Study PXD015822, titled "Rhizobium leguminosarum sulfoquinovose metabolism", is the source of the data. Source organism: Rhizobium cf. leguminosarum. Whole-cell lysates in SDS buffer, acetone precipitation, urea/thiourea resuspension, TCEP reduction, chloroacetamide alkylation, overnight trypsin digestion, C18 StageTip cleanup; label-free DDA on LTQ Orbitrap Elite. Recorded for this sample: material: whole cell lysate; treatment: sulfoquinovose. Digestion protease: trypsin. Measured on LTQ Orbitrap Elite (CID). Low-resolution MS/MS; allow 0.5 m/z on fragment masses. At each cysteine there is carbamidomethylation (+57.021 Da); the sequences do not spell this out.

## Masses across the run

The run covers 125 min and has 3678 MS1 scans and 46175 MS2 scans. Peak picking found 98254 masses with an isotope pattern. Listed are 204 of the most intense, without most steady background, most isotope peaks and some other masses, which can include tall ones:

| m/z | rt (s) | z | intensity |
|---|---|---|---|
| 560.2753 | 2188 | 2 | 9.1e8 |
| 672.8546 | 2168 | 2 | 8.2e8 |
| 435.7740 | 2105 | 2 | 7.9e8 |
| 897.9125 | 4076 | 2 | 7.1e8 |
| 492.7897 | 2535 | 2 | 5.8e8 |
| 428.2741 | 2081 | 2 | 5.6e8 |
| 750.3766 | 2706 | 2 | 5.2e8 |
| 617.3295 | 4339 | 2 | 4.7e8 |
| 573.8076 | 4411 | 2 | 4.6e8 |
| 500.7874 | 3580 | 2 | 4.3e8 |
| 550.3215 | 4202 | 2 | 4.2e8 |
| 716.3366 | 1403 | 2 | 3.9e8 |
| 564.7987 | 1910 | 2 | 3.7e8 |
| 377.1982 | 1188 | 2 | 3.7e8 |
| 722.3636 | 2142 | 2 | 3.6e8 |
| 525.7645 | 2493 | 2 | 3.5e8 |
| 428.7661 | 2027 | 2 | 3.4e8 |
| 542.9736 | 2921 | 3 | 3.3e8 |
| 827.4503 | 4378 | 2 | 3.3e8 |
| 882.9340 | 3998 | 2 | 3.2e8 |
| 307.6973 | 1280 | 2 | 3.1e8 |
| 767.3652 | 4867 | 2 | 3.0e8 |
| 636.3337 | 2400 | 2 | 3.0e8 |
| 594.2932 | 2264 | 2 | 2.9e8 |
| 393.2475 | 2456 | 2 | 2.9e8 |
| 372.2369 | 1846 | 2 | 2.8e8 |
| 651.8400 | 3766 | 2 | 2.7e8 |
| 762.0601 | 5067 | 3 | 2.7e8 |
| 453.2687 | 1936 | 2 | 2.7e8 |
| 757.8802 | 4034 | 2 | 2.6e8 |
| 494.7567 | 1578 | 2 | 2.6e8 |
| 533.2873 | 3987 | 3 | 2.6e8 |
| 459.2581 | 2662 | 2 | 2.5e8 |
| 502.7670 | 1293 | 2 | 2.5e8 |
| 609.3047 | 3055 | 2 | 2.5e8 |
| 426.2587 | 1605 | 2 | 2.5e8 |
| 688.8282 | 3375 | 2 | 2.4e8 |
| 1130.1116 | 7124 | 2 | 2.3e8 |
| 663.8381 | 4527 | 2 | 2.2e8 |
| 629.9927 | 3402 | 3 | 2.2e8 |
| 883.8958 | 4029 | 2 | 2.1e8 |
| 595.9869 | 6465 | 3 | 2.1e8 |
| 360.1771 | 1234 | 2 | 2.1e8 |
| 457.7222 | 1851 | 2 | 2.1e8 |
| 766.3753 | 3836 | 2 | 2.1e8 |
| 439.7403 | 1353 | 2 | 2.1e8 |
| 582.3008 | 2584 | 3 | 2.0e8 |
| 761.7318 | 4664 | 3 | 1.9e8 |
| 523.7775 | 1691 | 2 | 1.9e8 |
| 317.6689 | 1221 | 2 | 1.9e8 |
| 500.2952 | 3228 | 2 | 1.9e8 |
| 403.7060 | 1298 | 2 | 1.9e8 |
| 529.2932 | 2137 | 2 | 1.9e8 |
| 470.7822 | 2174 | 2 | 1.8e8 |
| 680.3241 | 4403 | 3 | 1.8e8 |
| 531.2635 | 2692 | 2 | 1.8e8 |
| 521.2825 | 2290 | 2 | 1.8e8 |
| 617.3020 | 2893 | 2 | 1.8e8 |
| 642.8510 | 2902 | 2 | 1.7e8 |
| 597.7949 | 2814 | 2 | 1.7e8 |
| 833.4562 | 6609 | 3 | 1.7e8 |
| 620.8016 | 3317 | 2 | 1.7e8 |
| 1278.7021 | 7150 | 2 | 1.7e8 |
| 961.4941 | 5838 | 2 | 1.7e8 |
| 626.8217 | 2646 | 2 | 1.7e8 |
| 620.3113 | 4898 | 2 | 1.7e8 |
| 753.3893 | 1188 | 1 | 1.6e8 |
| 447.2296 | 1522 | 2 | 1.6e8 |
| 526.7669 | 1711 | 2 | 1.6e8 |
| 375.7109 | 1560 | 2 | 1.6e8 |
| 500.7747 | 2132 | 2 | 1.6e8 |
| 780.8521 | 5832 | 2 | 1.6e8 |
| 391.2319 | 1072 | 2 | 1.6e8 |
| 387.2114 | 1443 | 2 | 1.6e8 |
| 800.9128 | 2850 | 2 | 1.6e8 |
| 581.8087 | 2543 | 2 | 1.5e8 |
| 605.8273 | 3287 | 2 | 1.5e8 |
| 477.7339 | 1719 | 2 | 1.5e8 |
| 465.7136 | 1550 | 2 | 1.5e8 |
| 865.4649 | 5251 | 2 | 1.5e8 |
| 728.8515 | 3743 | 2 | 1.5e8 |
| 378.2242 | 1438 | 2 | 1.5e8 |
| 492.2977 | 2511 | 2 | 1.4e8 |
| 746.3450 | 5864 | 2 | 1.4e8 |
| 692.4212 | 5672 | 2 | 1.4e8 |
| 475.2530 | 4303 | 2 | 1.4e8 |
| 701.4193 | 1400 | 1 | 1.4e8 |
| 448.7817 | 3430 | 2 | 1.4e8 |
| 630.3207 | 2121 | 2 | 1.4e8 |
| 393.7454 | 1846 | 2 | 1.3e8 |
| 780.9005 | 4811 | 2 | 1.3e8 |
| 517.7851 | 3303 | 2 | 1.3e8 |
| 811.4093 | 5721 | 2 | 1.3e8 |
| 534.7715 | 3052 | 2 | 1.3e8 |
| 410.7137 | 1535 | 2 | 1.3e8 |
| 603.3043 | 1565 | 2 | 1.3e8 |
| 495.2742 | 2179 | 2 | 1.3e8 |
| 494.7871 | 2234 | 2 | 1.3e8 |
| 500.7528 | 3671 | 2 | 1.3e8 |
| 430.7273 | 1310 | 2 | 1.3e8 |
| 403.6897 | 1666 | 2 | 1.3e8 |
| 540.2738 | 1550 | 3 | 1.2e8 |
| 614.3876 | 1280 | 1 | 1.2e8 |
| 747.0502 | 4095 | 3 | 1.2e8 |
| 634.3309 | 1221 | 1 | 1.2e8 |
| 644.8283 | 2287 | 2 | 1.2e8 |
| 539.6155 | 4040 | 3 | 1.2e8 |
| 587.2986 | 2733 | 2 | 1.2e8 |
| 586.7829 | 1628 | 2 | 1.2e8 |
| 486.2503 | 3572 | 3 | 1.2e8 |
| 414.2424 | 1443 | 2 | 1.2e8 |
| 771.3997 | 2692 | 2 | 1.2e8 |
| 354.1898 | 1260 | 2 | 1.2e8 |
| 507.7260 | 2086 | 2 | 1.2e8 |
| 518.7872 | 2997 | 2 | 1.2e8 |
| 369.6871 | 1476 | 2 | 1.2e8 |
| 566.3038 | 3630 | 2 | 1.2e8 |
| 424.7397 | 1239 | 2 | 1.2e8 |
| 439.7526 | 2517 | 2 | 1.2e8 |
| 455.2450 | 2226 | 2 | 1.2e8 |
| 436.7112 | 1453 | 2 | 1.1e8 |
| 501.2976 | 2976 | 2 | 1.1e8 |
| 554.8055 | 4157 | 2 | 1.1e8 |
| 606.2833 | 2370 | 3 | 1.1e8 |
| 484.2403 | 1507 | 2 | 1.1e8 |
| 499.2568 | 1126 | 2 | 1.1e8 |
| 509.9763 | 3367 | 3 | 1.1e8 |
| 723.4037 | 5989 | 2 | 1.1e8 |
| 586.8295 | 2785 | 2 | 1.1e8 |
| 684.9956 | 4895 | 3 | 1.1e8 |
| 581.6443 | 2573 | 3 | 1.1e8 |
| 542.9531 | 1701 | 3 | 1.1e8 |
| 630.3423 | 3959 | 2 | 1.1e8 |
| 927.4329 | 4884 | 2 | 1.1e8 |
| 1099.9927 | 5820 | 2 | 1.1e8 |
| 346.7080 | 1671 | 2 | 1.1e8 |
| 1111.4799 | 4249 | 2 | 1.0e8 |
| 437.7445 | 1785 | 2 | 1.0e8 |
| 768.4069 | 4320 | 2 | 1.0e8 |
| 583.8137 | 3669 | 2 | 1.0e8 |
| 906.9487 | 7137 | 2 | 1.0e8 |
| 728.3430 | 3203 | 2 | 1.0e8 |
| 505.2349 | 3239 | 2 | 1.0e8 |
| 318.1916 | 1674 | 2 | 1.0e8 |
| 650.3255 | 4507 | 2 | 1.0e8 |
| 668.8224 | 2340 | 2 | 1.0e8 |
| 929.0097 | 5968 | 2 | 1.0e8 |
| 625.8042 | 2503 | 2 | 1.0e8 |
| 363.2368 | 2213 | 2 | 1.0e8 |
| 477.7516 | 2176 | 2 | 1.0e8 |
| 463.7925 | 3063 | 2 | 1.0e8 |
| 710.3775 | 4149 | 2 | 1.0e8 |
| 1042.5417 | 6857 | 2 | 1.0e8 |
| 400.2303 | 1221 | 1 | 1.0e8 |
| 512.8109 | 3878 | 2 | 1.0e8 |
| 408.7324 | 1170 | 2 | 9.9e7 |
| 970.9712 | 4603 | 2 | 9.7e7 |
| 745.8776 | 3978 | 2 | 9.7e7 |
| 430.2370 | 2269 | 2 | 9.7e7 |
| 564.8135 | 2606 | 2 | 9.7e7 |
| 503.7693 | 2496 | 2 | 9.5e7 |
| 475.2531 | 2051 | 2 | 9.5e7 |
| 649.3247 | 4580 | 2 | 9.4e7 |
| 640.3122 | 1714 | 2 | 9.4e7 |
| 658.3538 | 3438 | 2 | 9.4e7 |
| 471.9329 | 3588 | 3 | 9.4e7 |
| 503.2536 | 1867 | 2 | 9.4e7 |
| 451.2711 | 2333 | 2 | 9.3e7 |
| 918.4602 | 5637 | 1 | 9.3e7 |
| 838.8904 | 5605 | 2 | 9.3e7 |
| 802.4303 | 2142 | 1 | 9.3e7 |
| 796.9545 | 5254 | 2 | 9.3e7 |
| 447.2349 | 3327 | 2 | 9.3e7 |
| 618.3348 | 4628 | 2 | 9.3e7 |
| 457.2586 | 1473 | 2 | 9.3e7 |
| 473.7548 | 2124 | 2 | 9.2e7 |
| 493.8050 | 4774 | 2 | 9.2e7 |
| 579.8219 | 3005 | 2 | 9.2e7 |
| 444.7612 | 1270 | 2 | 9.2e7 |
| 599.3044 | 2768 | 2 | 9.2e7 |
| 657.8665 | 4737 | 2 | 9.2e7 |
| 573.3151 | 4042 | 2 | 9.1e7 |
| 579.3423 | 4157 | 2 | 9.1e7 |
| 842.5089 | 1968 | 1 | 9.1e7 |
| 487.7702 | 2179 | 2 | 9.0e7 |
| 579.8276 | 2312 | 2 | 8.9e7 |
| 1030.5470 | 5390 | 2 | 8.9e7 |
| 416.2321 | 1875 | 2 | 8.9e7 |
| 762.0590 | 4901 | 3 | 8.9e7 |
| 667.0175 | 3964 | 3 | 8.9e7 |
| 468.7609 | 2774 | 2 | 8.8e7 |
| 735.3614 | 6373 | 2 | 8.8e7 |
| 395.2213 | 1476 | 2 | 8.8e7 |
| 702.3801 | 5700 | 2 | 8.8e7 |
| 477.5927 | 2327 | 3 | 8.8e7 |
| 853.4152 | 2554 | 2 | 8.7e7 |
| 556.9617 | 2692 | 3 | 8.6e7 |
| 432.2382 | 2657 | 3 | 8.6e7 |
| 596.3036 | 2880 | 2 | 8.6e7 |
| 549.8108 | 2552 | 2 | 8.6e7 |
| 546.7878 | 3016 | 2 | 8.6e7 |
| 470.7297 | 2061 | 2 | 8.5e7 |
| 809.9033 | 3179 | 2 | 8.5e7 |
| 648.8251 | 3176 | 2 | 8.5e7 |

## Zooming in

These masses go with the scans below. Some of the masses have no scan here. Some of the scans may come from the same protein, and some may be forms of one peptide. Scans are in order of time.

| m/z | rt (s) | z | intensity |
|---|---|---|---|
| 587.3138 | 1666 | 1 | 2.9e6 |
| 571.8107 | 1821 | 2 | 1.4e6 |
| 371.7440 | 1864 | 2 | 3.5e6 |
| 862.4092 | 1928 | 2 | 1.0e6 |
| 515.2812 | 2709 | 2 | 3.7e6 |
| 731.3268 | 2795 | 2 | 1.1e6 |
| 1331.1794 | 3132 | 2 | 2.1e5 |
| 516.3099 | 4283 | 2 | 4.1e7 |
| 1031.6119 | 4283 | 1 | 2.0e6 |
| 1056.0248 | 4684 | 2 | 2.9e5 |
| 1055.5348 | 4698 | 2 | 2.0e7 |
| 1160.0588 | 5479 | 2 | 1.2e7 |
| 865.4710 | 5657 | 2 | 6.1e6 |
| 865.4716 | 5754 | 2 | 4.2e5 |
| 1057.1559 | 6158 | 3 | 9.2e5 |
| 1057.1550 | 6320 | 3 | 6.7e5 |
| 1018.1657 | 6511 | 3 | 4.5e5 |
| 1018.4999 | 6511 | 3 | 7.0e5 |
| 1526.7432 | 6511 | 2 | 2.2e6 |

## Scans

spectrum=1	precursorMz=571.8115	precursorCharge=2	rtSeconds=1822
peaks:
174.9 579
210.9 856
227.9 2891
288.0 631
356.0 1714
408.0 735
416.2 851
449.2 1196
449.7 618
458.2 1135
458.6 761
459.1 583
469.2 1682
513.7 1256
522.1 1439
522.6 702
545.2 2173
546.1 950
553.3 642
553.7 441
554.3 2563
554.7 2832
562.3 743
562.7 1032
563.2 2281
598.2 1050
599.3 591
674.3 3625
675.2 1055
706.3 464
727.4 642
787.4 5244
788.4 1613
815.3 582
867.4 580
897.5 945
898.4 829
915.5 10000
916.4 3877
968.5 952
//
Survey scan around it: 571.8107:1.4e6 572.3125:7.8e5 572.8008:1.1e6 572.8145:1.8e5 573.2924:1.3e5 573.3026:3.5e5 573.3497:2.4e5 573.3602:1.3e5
Ranking:
- VQQLEEQLR [99%]
From: Cell division coordinator CpoB (ybgF, A0A7M3DZ63, Rhizobium leguminosarum)
Assignments: 174.9: y(1), 210.9: b(2)-NH3, 227.9: b(2), 288.0: y(2), 356.0: b(3), 416.2: y(3), 449.2: y(7)-H2O²⁺, 458.2: y(7)²⁺, 469.2: b(4), 522.1: y(8)²⁺, 545.2: y(4), 546.1: y(4) isotope, 562.7: prec-H2O²⁺, 598.2: b(5), 674.3: y(5), 675.2: y(5) isotope, 727.4: b(6), 787.4: y(6), 788.4: y(6) isotope, 897.5: y(7)-H2O, 915.5: y(7), 916.4: y(7) isotope, 968.5: b(8)

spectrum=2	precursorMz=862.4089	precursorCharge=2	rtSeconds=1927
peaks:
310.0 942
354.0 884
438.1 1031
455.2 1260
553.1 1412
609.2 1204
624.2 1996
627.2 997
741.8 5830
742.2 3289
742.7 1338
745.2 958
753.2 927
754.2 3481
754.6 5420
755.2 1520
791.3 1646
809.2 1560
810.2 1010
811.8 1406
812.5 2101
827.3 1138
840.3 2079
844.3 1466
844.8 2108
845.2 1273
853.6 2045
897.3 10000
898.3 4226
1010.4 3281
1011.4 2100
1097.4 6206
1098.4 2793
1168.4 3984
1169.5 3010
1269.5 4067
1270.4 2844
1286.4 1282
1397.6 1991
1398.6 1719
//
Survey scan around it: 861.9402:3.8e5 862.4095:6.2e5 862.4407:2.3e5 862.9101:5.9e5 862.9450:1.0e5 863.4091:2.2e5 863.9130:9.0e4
Ranking:
- TPQQTASLGSEADQYK [99%]
From: Cell division coordinator CpoB (ybgF, A0A7M3DZ63, Rhizobium leguminosarum)
Assignments: 310.0: b(3)-NH3 or y(2), 438.1: y(3) or b(4)-NH3, 455.2: b(4), 553.1: y(4), 609.2: b(6)-H2O, 624.2: y(5), 627.2: b(6), 753.2: y(6), 754.2: y(14)-H2O²⁺, 809.2: b(8)-H2O, 810.2: b(8)-H2O isotope, 811.8: y(15)²⁺, 827.3: b(8), 840.3: y(7), 853.6: prec-H2O²⁺, 897.3: y(8), 898.3: y(8) isotope, 1010.4: y(9), 1011.4: y(9) isotope, 1097.4: y(10), 1098.4: y(10) isotope, 1168.4: y(11), 1169.5: y(11) isotope, 1269.5: y(12), 1270.4: y(12) isotope, 1286.4: b(13), 1397.6: y(13), 1398.6: y(13) isotope

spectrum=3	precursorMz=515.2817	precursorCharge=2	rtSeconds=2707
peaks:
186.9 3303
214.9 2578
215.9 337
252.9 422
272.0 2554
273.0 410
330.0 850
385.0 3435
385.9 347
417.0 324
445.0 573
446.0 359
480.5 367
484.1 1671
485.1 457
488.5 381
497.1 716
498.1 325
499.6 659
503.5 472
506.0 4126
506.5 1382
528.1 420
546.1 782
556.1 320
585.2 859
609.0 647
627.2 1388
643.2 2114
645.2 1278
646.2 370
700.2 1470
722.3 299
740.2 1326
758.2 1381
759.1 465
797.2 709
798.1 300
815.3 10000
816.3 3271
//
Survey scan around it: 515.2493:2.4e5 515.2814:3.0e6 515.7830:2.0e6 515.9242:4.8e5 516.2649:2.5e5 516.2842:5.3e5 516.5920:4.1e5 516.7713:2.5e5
Ranking:
- TLDDTVLPR [99%]
From: Outer membrane protein assembly factor BamA (bamA, A0A7Y2R3Z4, Rhizobium laguerreae)
Assignments: 186.9: a(2), 214.9: b(2), 272.0: y(2), 330.0: b(3), 385.0: y(3), 385.9: y(3) isotope, 417.0: a(4), 445.0: b(4), 484.1: y(4), 485.1: y(4) isotope, 506.0: prec-H2O²⁺, 528.1: b(5)-H2O, 546.1: b(5), 585.2: y(5), 627.2: b(6)-H2O, 645.2: b(6), 646.2: b(6) isotope, 700.2: y(6), 740.2: b(7)-H2O, 758.2: b(7), 759.1: b(7) isotope, 797.2: y(7)-H2O, 815.3: y(7), 816.3: y(7) isotope

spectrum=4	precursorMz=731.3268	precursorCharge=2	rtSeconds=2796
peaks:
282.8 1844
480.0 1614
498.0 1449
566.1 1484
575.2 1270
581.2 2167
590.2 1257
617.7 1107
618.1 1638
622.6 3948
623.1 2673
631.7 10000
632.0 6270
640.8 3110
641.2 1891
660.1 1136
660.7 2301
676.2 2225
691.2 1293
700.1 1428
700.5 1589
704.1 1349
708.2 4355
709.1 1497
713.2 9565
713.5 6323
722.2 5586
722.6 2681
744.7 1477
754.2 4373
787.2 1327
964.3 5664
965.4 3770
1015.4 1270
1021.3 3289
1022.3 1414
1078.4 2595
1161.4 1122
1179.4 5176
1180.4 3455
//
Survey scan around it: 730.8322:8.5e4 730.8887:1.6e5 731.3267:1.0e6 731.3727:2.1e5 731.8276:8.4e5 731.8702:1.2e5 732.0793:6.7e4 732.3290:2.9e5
Ranking:
- ITGDHDDPLGGTTY [85%]
From: Outer membrane protein assembly factor BamA (bamA, A0A7Y2R3Z4, Rhizobium laguerreae)
Assignments: 480.0: y(5)-H2O, 498.0: y(5), 590.2: b(12)²⁺, 640.8: b(13)²⁺, 708.2: y(7), 709.1: y(7) isotope, 722.2: prec-H2O²⁺, 754.2: b(7), 964.3: b(9), 965.4: b(9) isotope, 1021.3: b(10), 1022.3: b(10) isotope, 1078.4: b(11), 1161.4: b(12)-H2O, 1179.4: b(12), 1180.4: b(12) isotope

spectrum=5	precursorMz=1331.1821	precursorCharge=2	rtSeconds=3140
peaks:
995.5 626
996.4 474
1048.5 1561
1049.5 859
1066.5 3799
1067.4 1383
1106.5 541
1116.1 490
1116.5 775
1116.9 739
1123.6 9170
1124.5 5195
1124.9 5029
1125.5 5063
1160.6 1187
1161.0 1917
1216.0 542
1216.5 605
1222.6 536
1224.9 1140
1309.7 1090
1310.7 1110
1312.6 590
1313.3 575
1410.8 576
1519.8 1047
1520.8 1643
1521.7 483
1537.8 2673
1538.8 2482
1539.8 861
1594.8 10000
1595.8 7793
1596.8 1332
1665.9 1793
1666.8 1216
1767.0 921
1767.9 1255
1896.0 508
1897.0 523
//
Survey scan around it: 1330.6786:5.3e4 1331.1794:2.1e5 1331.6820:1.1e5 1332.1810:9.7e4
Ranking:
- VIQAPQGAETAPSTSVPENSGLGQPPK isolated at M+1 [90%]
From: Cell division coordinator CpoB (ybgF, A0A7M3DZ63, Rhizobium leguminosarum)
Assignments: 995.5: b(10), 996.4: b(10) isotope, 1048.5: b(11)-H2O, 1049.5: b(11)-H2O isotope, 1066.5: b(11), 1067.4: b(11) isotope, 1106.5: y(11)-NH3, 1116.1: y(23)-H2O²⁺, 1123.6: y(11), 1124.5: y(11) isotope, 1124.9: y(23)²⁺, 1160.6: y(24)²⁺, 1224.9: y(25)²⁺, 1309.7: y(13), 1310.7: y(13) isotope, 1519.8: b(16)-H2O, 1520.8: b(16)-NH3, 1521.7: b(16)-NH3 isotope, 1537.8: b(16), 1538.8: b(16) isotope, 1594.8: y(16), 1595.8: y(16) isotope, 1665.9: y(17), 1666.8: y(17) isotope, 1767.0: y(18), 1767.9: y(18) isotope, 1896.0: y(19), 1897.0: y(19) isotope

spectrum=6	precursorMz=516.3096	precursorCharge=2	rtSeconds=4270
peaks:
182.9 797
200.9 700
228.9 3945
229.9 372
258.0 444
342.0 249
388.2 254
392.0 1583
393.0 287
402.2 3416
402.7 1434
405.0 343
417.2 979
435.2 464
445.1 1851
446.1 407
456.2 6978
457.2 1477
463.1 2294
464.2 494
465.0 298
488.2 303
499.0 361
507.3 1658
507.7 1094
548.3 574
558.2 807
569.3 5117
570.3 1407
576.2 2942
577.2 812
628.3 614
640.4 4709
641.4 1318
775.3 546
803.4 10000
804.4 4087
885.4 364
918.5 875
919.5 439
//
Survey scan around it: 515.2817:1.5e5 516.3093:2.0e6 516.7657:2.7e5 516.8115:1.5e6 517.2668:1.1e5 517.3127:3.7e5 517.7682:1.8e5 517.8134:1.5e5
Ranking:
- LDYAIPVLK [99%]
From: Outer membrane protein assembly factor BamA (bamA, A0A7Y2R3Z4, Rhizobium laguerreae)
Assignments: 228.9: y(4)²⁺ or b(2), 392.0: b(3), 393.0: b(3) isotope, 402.2: y(7)²⁺, 435.2: a(4), 445.1: b(4)-H2O, 456.2: y(4), 457.2: y(4) isotope, 463.1: b(4), 464.2: b(4) isotope, 507.3: prec-H2O²⁺, 558.2: b(5)-H2O, 569.3: y(5), 570.3: y(5) isotope, 576.2: b(5), 577.2: b(5) isotope, 640.4: y(6), 641.4: y(6) isotope, 803.4: y(7), 804.4: y(7) isotope, 885.4: b(8), 918.5: y(8), 919.5: y(8) isotope

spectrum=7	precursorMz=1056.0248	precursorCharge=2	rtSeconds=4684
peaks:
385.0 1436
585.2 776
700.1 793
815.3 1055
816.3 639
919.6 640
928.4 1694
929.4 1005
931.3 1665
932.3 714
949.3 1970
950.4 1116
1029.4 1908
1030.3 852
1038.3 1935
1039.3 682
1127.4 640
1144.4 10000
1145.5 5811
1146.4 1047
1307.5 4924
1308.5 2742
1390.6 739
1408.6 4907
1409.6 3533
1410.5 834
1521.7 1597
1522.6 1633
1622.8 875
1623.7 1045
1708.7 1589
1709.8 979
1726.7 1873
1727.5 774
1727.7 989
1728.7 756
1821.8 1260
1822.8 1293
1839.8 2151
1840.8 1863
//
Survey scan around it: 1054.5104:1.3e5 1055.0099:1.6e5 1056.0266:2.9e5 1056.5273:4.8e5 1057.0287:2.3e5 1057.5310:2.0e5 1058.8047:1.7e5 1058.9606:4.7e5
Against scan 3, this peptide measures about 1081.49 Da heavier. Shared peaks include that scan's y(3), y(5), y(6) and y(7). Shifted by that mass: that scan's b(6) to 1726.7 (b(16) here), b(7) to 1839.8 (b(17) here).
Ranking:
- SSVSQTLTYN[Deamidated]TLDDTVLPR [95%]
From: Outer membrane protein assembly factor BamA (bamA, A0A7Y2R3Z4, Rhizobium laguerreae)
Assignments: 385.0: y(3), 585.2: y(5), 700.1: y(6), 815.3: y(7), 816.3: y(7) isotope, 919.6: y(16)²⁺, 928.4: y(8), 929.4: y(8) isotope, 949.3: b(9)-H2O, 1029.4: y(9), 1030.3: y(9) isotope, 1127.4: y(10)-NH3, 1144.4: y(10), 1145.5: y(10) isotope, 1307.5: y(11), 1308.5: y(11) isotope, 1390.6: y(12)-H2O, 1408.6: y(12), 1409.6: y(12) isotope, 1521.7: y(13), 1522.6: y(13) isotope, 1622.8: y(14), 1623.7: y(14) isotope, 1708.7: b(16)-H2O, 1709.8: b(16)-H2O isotope, 1726.7: b(16), 1727.5: b(16) isotope, 1821.8: b(17)-H2O, 1839.8: b(17), 1840.8: b(17) isotope

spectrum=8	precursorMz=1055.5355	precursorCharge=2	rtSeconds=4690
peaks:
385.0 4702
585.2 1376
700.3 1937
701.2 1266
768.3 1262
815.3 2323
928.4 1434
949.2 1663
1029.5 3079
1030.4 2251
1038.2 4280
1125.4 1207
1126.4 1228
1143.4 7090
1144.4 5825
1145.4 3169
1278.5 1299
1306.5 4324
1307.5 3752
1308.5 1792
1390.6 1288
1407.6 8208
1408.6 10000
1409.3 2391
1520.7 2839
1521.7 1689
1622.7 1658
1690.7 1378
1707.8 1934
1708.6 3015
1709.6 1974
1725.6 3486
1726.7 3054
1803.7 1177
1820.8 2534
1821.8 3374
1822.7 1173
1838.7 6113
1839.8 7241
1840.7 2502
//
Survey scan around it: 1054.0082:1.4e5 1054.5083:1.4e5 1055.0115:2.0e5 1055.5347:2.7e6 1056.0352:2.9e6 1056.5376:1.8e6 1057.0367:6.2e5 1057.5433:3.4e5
Relative to scan 7, this peptide measures about 0.98 Da lighter. Recurring here: scan 7's y(3), y(5), y(6), y(7), y(8) and y(9).
Ranking:
- SSVSQTLTYNTLDDTVLPR [99%]
From: Outer membrane protein assembly factor BamA (bamA, A0A7Y2R3Z4, Rhizobium laguerreae)
Assignments: 385.0: y(3), 585.2: y(5), 700.3: y(6), 815.3: y(7), 928.4: y(8), 949.2: b(9)-H2O, 1029.5: y(9), 1030.4: y(9) isotope, 1125.4: y(10)-H2O, 1126.4: y(10)-NH3, 1143.4: y(10), 1144.4: y(10) isotope, 1278.5: b(12)-NH3, 1306.5: y(11), 1307.5: y(11) isotope, 1390.6: y(12)-NH3, 1407.6: y(12), 1520.7: y(13), 1521.7: y(13) isotope, 1707.8: b(16)-H2O, 1708.6: b(16)-NH3, 1709.6: b(16)-NH3 isotope, 1725.6: b(16), 1726.7: b(16) isotope, 1820.8: b(17)-H2O, 1821.8: b(17)-NH3, 1822.7: b(17)-NH3 isotope, 1838.7: b(17), 1839.8: b(17) isotope

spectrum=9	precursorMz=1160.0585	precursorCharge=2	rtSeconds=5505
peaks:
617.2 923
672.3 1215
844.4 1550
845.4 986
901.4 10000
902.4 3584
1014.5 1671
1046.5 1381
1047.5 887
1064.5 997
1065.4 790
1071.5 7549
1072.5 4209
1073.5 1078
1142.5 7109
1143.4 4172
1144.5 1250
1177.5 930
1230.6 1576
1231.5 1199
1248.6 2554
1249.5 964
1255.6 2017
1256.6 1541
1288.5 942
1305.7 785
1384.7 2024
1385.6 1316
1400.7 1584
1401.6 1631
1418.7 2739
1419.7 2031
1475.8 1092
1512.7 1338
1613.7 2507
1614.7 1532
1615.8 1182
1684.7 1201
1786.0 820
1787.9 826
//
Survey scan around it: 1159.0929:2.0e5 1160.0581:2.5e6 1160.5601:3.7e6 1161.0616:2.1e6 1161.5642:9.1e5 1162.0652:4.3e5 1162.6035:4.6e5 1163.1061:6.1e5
Ranking:
- EGIYATATQEIAGLGGDSQFYK [50%]
- EGIYATATQELAGLGGDSQFYK [50%]
These differ only by I and L, which have the same mass.
From: Outer membrane protein assembly factor BamA (bamA, A0A7Y2R3Z4, Rhizobium laguerreae)
Assignments under the best match: 617.2: b(6)-H2O, 672.3: y(5), 844.4: y(7), 845.4: y(7) isotope, 901.4: y(8), 902.4: y(8) isotope, 1014.5: y(9), 1046.5: b(10)-H2O, 1064.5: b(10), 1065.4: b(10) isotope, 1071.5: y(10), 1072.5: y(10) isotope, 1142.5: y(11), 1143.4: y(11) isotope, 1177.5: b(11), 1230.6: b(12)-H2O, 1248.6: b(12), 1249.5: b(12) isotope, 1255.6: y(12), 1256.6: y(12) isotope, 1288.5: b(13)-NH3, 1305.7: b(13), 1384.7: y(13), 1385.6: y(13) isotope, 1400.7: b(14)-H2O, 1401.6: b(14)-NH3, 1418.7: b(14), 1419.7: b(14) isotope, 1475.8: b(15), 1512.7: y(14), 1613.7: y(15), 1614.7: y(15) isotope, 1684.7: y(16), 1786.0: y(17)

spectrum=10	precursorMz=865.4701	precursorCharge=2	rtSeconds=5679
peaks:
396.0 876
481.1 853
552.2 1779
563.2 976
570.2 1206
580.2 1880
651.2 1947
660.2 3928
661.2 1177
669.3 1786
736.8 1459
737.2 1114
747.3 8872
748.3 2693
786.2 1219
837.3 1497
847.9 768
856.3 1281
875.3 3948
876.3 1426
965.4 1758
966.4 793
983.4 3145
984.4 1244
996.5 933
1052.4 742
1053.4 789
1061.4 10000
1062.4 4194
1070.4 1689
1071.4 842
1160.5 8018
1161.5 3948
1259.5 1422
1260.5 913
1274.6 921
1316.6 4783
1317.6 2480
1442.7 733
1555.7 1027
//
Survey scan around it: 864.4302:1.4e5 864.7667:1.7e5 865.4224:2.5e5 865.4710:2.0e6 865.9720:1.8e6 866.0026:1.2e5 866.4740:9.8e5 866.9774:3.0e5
Ranking:
- ASVGVGVVWQSPFGALR [99%]
From: Outer membrane protein assembly factor BamA (bamA, A0A7Y2R3Z4, Rhizobium laguerreae)
Assignments: 396.0: b(5)-H2O, 552.2: b(7)-H2O, 563.2: y(5), 570.2: b(7), 651.2: b(8)-H2O, 660.2: y(6), 661.2: y(6) isotope, 669.3: b(8), 736.8: y(14)²⁺, 747.3: y(7), 748.3: y(7) isotope, 786.2: y(15)²⁺, 837.3: b(9)-H2O, 856.3: prec-H2O²⁺, 875.3: y(8), 876.3: y(8) isotope, 965.4: b(10)-H2O, 983.4: b(10), 984.4: b(10) isotope, 1052.4: b(11)-H2O, 1053.4: b(11)-NH3, 1061.4: y(9), 1062.4: y(9) isotope, 1070.4: b(11), 1071.4: b(11) isotope, 1160.5: y(10), 1161.5: y(10) isotope, 1259.5: y(11), 1260.5: y(11) isotope, 1316.6: y(12), 1317.6: y(12) isotope, 1442.7: b(15), 1555.7: b(16)

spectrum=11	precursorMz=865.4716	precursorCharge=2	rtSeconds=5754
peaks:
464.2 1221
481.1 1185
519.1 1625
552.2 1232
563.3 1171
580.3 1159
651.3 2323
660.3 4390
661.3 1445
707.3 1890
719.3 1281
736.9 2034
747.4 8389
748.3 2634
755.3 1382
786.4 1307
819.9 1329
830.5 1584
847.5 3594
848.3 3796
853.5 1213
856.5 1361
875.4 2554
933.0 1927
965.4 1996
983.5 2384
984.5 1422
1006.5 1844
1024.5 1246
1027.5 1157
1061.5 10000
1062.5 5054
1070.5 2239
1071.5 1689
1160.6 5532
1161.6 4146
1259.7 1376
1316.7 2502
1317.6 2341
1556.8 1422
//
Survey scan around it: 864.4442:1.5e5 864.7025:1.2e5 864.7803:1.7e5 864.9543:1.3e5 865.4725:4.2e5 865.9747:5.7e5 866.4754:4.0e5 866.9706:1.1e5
Same precursor as scan 10. Recurring here: scan 10's y(7), y(8), y(9), y(10), y(11), y(12), y(14)²⁺ and y(15)²⁺.
Ranking:
- ASVGVGVVWQSPFGALR [99%]
From: Outer membrane protein assembly factor BamA (bamA, A0A7Y2R3Z4, Rhizobium laguerreae)
Assignments: 552.2: b(7)-H2O, 563.3: y(5), 651.3: b(8)-H2O, 660.3: y(6), 661.3: y(6) isotope, 736.9: y(14)²⁺, 747.4: y(7), 748.3: y(7) isotope, 786.4: y(15)²⁺, 856.5: prec-H2O²⁺, 875.4: y(8), 965.4: b(10)-H2O, 983.5: b(10), 984.5: b(10) isotope, 1061.5: y(9), 1062.5: y(9) isotope, 1070.5: b(11), 1071.5: b(11) isotope, 1160.6: y(10), 1161.6: y(10) isotope, 1259.7: y(11), 1316.7: y(12), 1317.6: y(12) isotope

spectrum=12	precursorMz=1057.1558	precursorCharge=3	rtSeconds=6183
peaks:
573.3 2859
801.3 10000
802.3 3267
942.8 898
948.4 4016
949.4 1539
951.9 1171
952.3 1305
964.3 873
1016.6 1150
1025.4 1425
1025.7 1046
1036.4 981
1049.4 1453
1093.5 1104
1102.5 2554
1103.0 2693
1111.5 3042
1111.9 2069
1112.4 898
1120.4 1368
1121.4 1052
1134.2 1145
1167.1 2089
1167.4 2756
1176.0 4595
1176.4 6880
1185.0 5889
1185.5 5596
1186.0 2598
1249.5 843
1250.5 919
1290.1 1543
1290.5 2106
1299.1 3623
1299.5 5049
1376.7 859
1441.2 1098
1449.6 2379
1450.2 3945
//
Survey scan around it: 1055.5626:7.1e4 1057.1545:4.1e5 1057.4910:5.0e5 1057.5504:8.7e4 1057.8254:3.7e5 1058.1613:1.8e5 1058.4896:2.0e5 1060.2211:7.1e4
Ranking:
- ITGDHDDPLGGTTYFTASAEATFPMPGFPR [90%]
From: Outer membrane protein assembly factor BamA (bamA, A0A7Y2R3Z4, Rhizobium laguerreae)
Assignments: 573.3: y(5), 801.3: y(7), 802.3: y(7) isotope, 948.4: y(8), 949.4: y(8) isotope, 951.9: b(19)-H2O²⁺, 964.3: b(9), 1016.6: b(20)-H2O²⁺, 1025.4: b(20)²⁺, 1049.4: y(9), 1102.5: y(10)-H2O or b(22)-H2O²⁺, 1111.5: b(22)²⁺, 1120.4: y(10), 1121.4: y(10) isotope, 1176.0: b(23)-H2O²⁺, 1185.0: b(23)²⁺, 1249.5: y(11), 1290.1: b(25)-H2O²⁺, 1299.5: b(25)²⁺, 1449.6: y(27)²⁺ or b(28)²⁺

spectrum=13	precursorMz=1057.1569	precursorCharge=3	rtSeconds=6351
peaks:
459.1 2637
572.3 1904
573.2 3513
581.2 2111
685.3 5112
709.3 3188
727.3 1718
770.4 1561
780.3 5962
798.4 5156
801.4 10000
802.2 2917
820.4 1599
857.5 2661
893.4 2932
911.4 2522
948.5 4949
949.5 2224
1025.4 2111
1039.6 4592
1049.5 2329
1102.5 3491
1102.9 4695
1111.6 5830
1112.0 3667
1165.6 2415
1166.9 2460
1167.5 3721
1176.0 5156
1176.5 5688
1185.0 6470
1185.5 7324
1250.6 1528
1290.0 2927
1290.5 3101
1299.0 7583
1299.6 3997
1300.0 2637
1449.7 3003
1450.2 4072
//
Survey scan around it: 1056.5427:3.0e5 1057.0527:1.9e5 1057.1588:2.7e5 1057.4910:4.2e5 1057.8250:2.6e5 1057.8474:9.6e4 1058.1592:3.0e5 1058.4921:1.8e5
The same precursor as scan 12, but 3 min later. The peaks in common include scan 12's b(20)²⁺, b(22)²⁺, b(23)²⁺, b(25)²⁺, y(5), y(7), y(8) and y(9).
Ranking:
- ITGDHDDPLGGTTYFTASAEATFPMPGFPR [60%]
From: Outer membrane protein assembly factor BamA (bamA, A0A7Y2R3Z4, Rhizobium laguerreae), if the peptide is right
Assignments: 459.1: y(4)-NH3, 573.2: y(5), 801.4: y(7), 948.5: y(8), 949.5: y(8) isotope, 1025.4: b(20)²⁺, 1049.5: y(9), 1102.5: b(22)-H2O²⁺ or y(10)-H2O, 1111.6: b(22)²⁺, 1176.0: b(23)-H2O²⁺, 1185.5: b(23)²⁺, 1290.0: b(25)-H2O²⁺, 1299.0: b(25)²⁺, 1449.7: y(27)²⁺ or b(28)²⁺

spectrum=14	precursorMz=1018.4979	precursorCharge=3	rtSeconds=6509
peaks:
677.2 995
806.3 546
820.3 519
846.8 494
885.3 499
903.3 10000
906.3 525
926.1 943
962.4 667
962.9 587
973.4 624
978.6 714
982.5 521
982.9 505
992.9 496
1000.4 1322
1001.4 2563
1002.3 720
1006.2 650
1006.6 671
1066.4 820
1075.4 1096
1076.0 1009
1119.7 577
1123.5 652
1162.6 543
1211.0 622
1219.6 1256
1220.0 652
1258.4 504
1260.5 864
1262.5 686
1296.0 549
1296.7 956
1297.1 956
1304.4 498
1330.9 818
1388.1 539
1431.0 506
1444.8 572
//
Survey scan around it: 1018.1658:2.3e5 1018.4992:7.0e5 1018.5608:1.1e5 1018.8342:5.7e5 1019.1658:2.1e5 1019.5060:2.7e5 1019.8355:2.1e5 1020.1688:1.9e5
Ranking:
- GAVFADAGTLFGNDVELLGADQAEGTSASLR isolated at M+1 [55%]
From: Outer membrane protein assembly factor BamA (bamA, A0A7Y2R3Z4, Rhizobium laguerreae), if the peptide is right
Assignments: 820.3: y(8), 903.3: b(10), 973.4: y(19)²⁺, 1066.4: y(21)-H2O²⁺, 1075.4: y(21)²⁺, 1260.5: b(26)²⁺, 1262.5: y(13), 1330.9: b(28)-H2O²⁺ or y(27)-H2O²⁺

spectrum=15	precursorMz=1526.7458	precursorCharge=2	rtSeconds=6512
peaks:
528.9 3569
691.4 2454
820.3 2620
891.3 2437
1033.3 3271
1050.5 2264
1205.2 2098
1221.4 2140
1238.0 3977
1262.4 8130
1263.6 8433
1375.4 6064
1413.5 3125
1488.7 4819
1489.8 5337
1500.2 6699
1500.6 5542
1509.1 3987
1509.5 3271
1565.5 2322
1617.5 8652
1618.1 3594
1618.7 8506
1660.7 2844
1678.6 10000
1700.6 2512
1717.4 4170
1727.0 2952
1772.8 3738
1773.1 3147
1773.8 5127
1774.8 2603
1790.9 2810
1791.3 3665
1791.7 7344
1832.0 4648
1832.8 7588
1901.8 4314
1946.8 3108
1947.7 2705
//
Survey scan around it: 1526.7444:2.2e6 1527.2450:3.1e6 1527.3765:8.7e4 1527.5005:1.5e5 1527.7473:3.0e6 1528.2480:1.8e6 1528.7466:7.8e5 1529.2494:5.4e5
Ranking:
- GAVFADAGTLFGNDVELLGADQAEGTSASLR [90%]
From: Outer membrane protein assembly factor BamA (bamA, A0A7Y2R3Z4, Rhizobium laguerreae)
Assignments: 691.4: y(7), 820.3: y(8), 891.3: y(9), 1050.5: b(11), 1221.4: b(13), 1262.4: y(13), 1375.4: y(14), 1413.5: y(28)²⁺, 1488.7: y(15), 1617.5: y(16), 1660.7: b(17)-NH3, 1790.9: b(18), 1832.0: y(18)

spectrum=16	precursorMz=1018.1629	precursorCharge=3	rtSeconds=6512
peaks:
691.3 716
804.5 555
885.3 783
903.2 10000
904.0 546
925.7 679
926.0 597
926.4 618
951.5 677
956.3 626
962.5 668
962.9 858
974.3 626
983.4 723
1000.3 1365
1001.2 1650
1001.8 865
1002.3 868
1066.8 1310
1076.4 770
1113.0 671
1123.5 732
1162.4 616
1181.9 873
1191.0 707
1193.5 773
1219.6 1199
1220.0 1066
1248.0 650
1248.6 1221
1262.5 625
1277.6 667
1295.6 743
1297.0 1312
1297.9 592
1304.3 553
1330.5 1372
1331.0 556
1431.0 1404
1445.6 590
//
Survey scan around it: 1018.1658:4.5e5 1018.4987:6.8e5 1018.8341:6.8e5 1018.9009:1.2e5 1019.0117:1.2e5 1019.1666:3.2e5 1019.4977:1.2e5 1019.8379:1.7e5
Ranking:
- GAVFADAGTLFGNDVELLGADQAEGTSASLR [60%]
From: Outer membrane protein assembly factor BamA (bamA, A0A7Y2R3Z4, Rhizobium laguerreae), if the peptide is right
Assignments: 691.3: y(7), 903.2: b(10), 904.0: b(10) isotope, 1001.8: y(20)²⁺, 1066.8: y(21)-H2O²⁺, 1181.9: b(24)²⁺, 1262.5: y(13), 1431.0: b(30)-H2O²⁺

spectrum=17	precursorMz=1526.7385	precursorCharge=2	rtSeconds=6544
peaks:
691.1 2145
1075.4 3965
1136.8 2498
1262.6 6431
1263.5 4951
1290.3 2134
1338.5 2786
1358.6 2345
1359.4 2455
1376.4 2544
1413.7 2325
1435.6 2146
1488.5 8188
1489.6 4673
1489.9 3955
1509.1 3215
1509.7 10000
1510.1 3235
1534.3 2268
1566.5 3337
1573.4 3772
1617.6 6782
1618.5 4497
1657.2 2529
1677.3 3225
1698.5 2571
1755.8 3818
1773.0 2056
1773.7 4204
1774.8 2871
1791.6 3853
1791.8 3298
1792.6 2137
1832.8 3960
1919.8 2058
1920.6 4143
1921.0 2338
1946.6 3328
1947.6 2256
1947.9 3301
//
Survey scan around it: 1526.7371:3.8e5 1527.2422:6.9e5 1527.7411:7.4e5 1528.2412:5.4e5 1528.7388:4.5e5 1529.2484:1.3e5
The same precursor as scan 15. The peaks in common include that scan's y(7), y(13), y(15) and y(16).
Ranking:
- GAVFADAGTLFGNDVELLGADQAEGTSASLR [60%]
- GIYKGVEDEDRMVAFLPHCTFNLNAR [5%]
More than one sequence is compatible with the scan.
From: Outer membrane protein assembly factor BamA (bamA, A0A7Y2R3Z4, Rhizobium laguerreae), if the peptide is right
Assignments under the best match: 691.1: y(7), 1075.4: y(21)²⁺, 1262.6: y(13), 1263.5: y(13) isotope, 1358.6: y(14)-NH3, 1435.6: b(15), 1488.5: y(15), 1489.6: y(15) isotope, 1617.6: y(16), 1618.5: y(16) isotope

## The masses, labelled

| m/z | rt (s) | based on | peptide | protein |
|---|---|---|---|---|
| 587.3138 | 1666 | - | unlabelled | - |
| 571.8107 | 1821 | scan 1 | VQQLEEQLR | ybgF |
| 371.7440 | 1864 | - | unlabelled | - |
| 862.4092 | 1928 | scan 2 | TPQQTASLGSEADQYK | ybgF |
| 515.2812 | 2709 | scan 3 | TLDDTVLPR | bamA |
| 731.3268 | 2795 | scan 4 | ITGDHDDPLGGTTY | bamA |
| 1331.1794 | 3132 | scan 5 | VIQAPQGAETAPSTSVPENSGLGQPPK isolated at M+1 | ybgF |
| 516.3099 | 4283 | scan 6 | LDYAIPVLK | bamA |
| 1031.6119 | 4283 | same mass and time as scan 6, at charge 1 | LDYAIPVLK | bamA |
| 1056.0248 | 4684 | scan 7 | SSVSQTLTYN[Deamidated]TLDDTVLPR | bamA |
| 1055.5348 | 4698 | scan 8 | SSVSQTLTYNTLDDTVLPR | bamA |
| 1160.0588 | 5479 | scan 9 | EGIYATATQEIAGLGGDSQFYK (I or L uncertain) | bamA |
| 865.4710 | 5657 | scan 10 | ASVGVGVVWQSPFGALR | bamA |
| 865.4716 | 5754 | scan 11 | ASVGVGVVWQSPFGALR | bamA |
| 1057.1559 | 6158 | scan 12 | ITGDHDDPLGGTTYFTASAEATFPMPGFPR | bamA |
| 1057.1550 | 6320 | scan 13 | ITGDHDDPLGGTTYFTASAEATFPMPGFPR (uncertain) | bamA, if the peptide is right |
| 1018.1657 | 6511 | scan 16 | GAVFADAGTLFGNDVELLGADQAEGTSASLR (uncertain) | bamA, if the peptide is right |
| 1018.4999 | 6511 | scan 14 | GAVFADAGTLFGNDVELLGADQAEGTSASLR isolated at M+1 (uncertain) | bamA, if the peptide is right |
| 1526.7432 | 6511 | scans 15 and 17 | GAVFADAGTLFGNDVELLGADQAEGTSASLR | bamA |

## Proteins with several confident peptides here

- Scans 1, 2 and 5: 3 peptides of Cell division coordinator CpoB (ybgF, A0A7M3DZ63, Rhizobium leguminosarum). These scans cover residues 57-65, 133-159 and 195-210 of its 329 residues.
- Scans 3, 4, 6, 7, 8, 9, 10, 11, 12 and 15: 8 peptides of Outer membrane protein assembly factor BamA (bamA, A0A7Y2R3Z4, Rhizobium laguerreae). These scans cover residues 569-609, 669-698 and 704-760 of its 777 residues. Scans 13, 14, 16 and 17 may belong here too.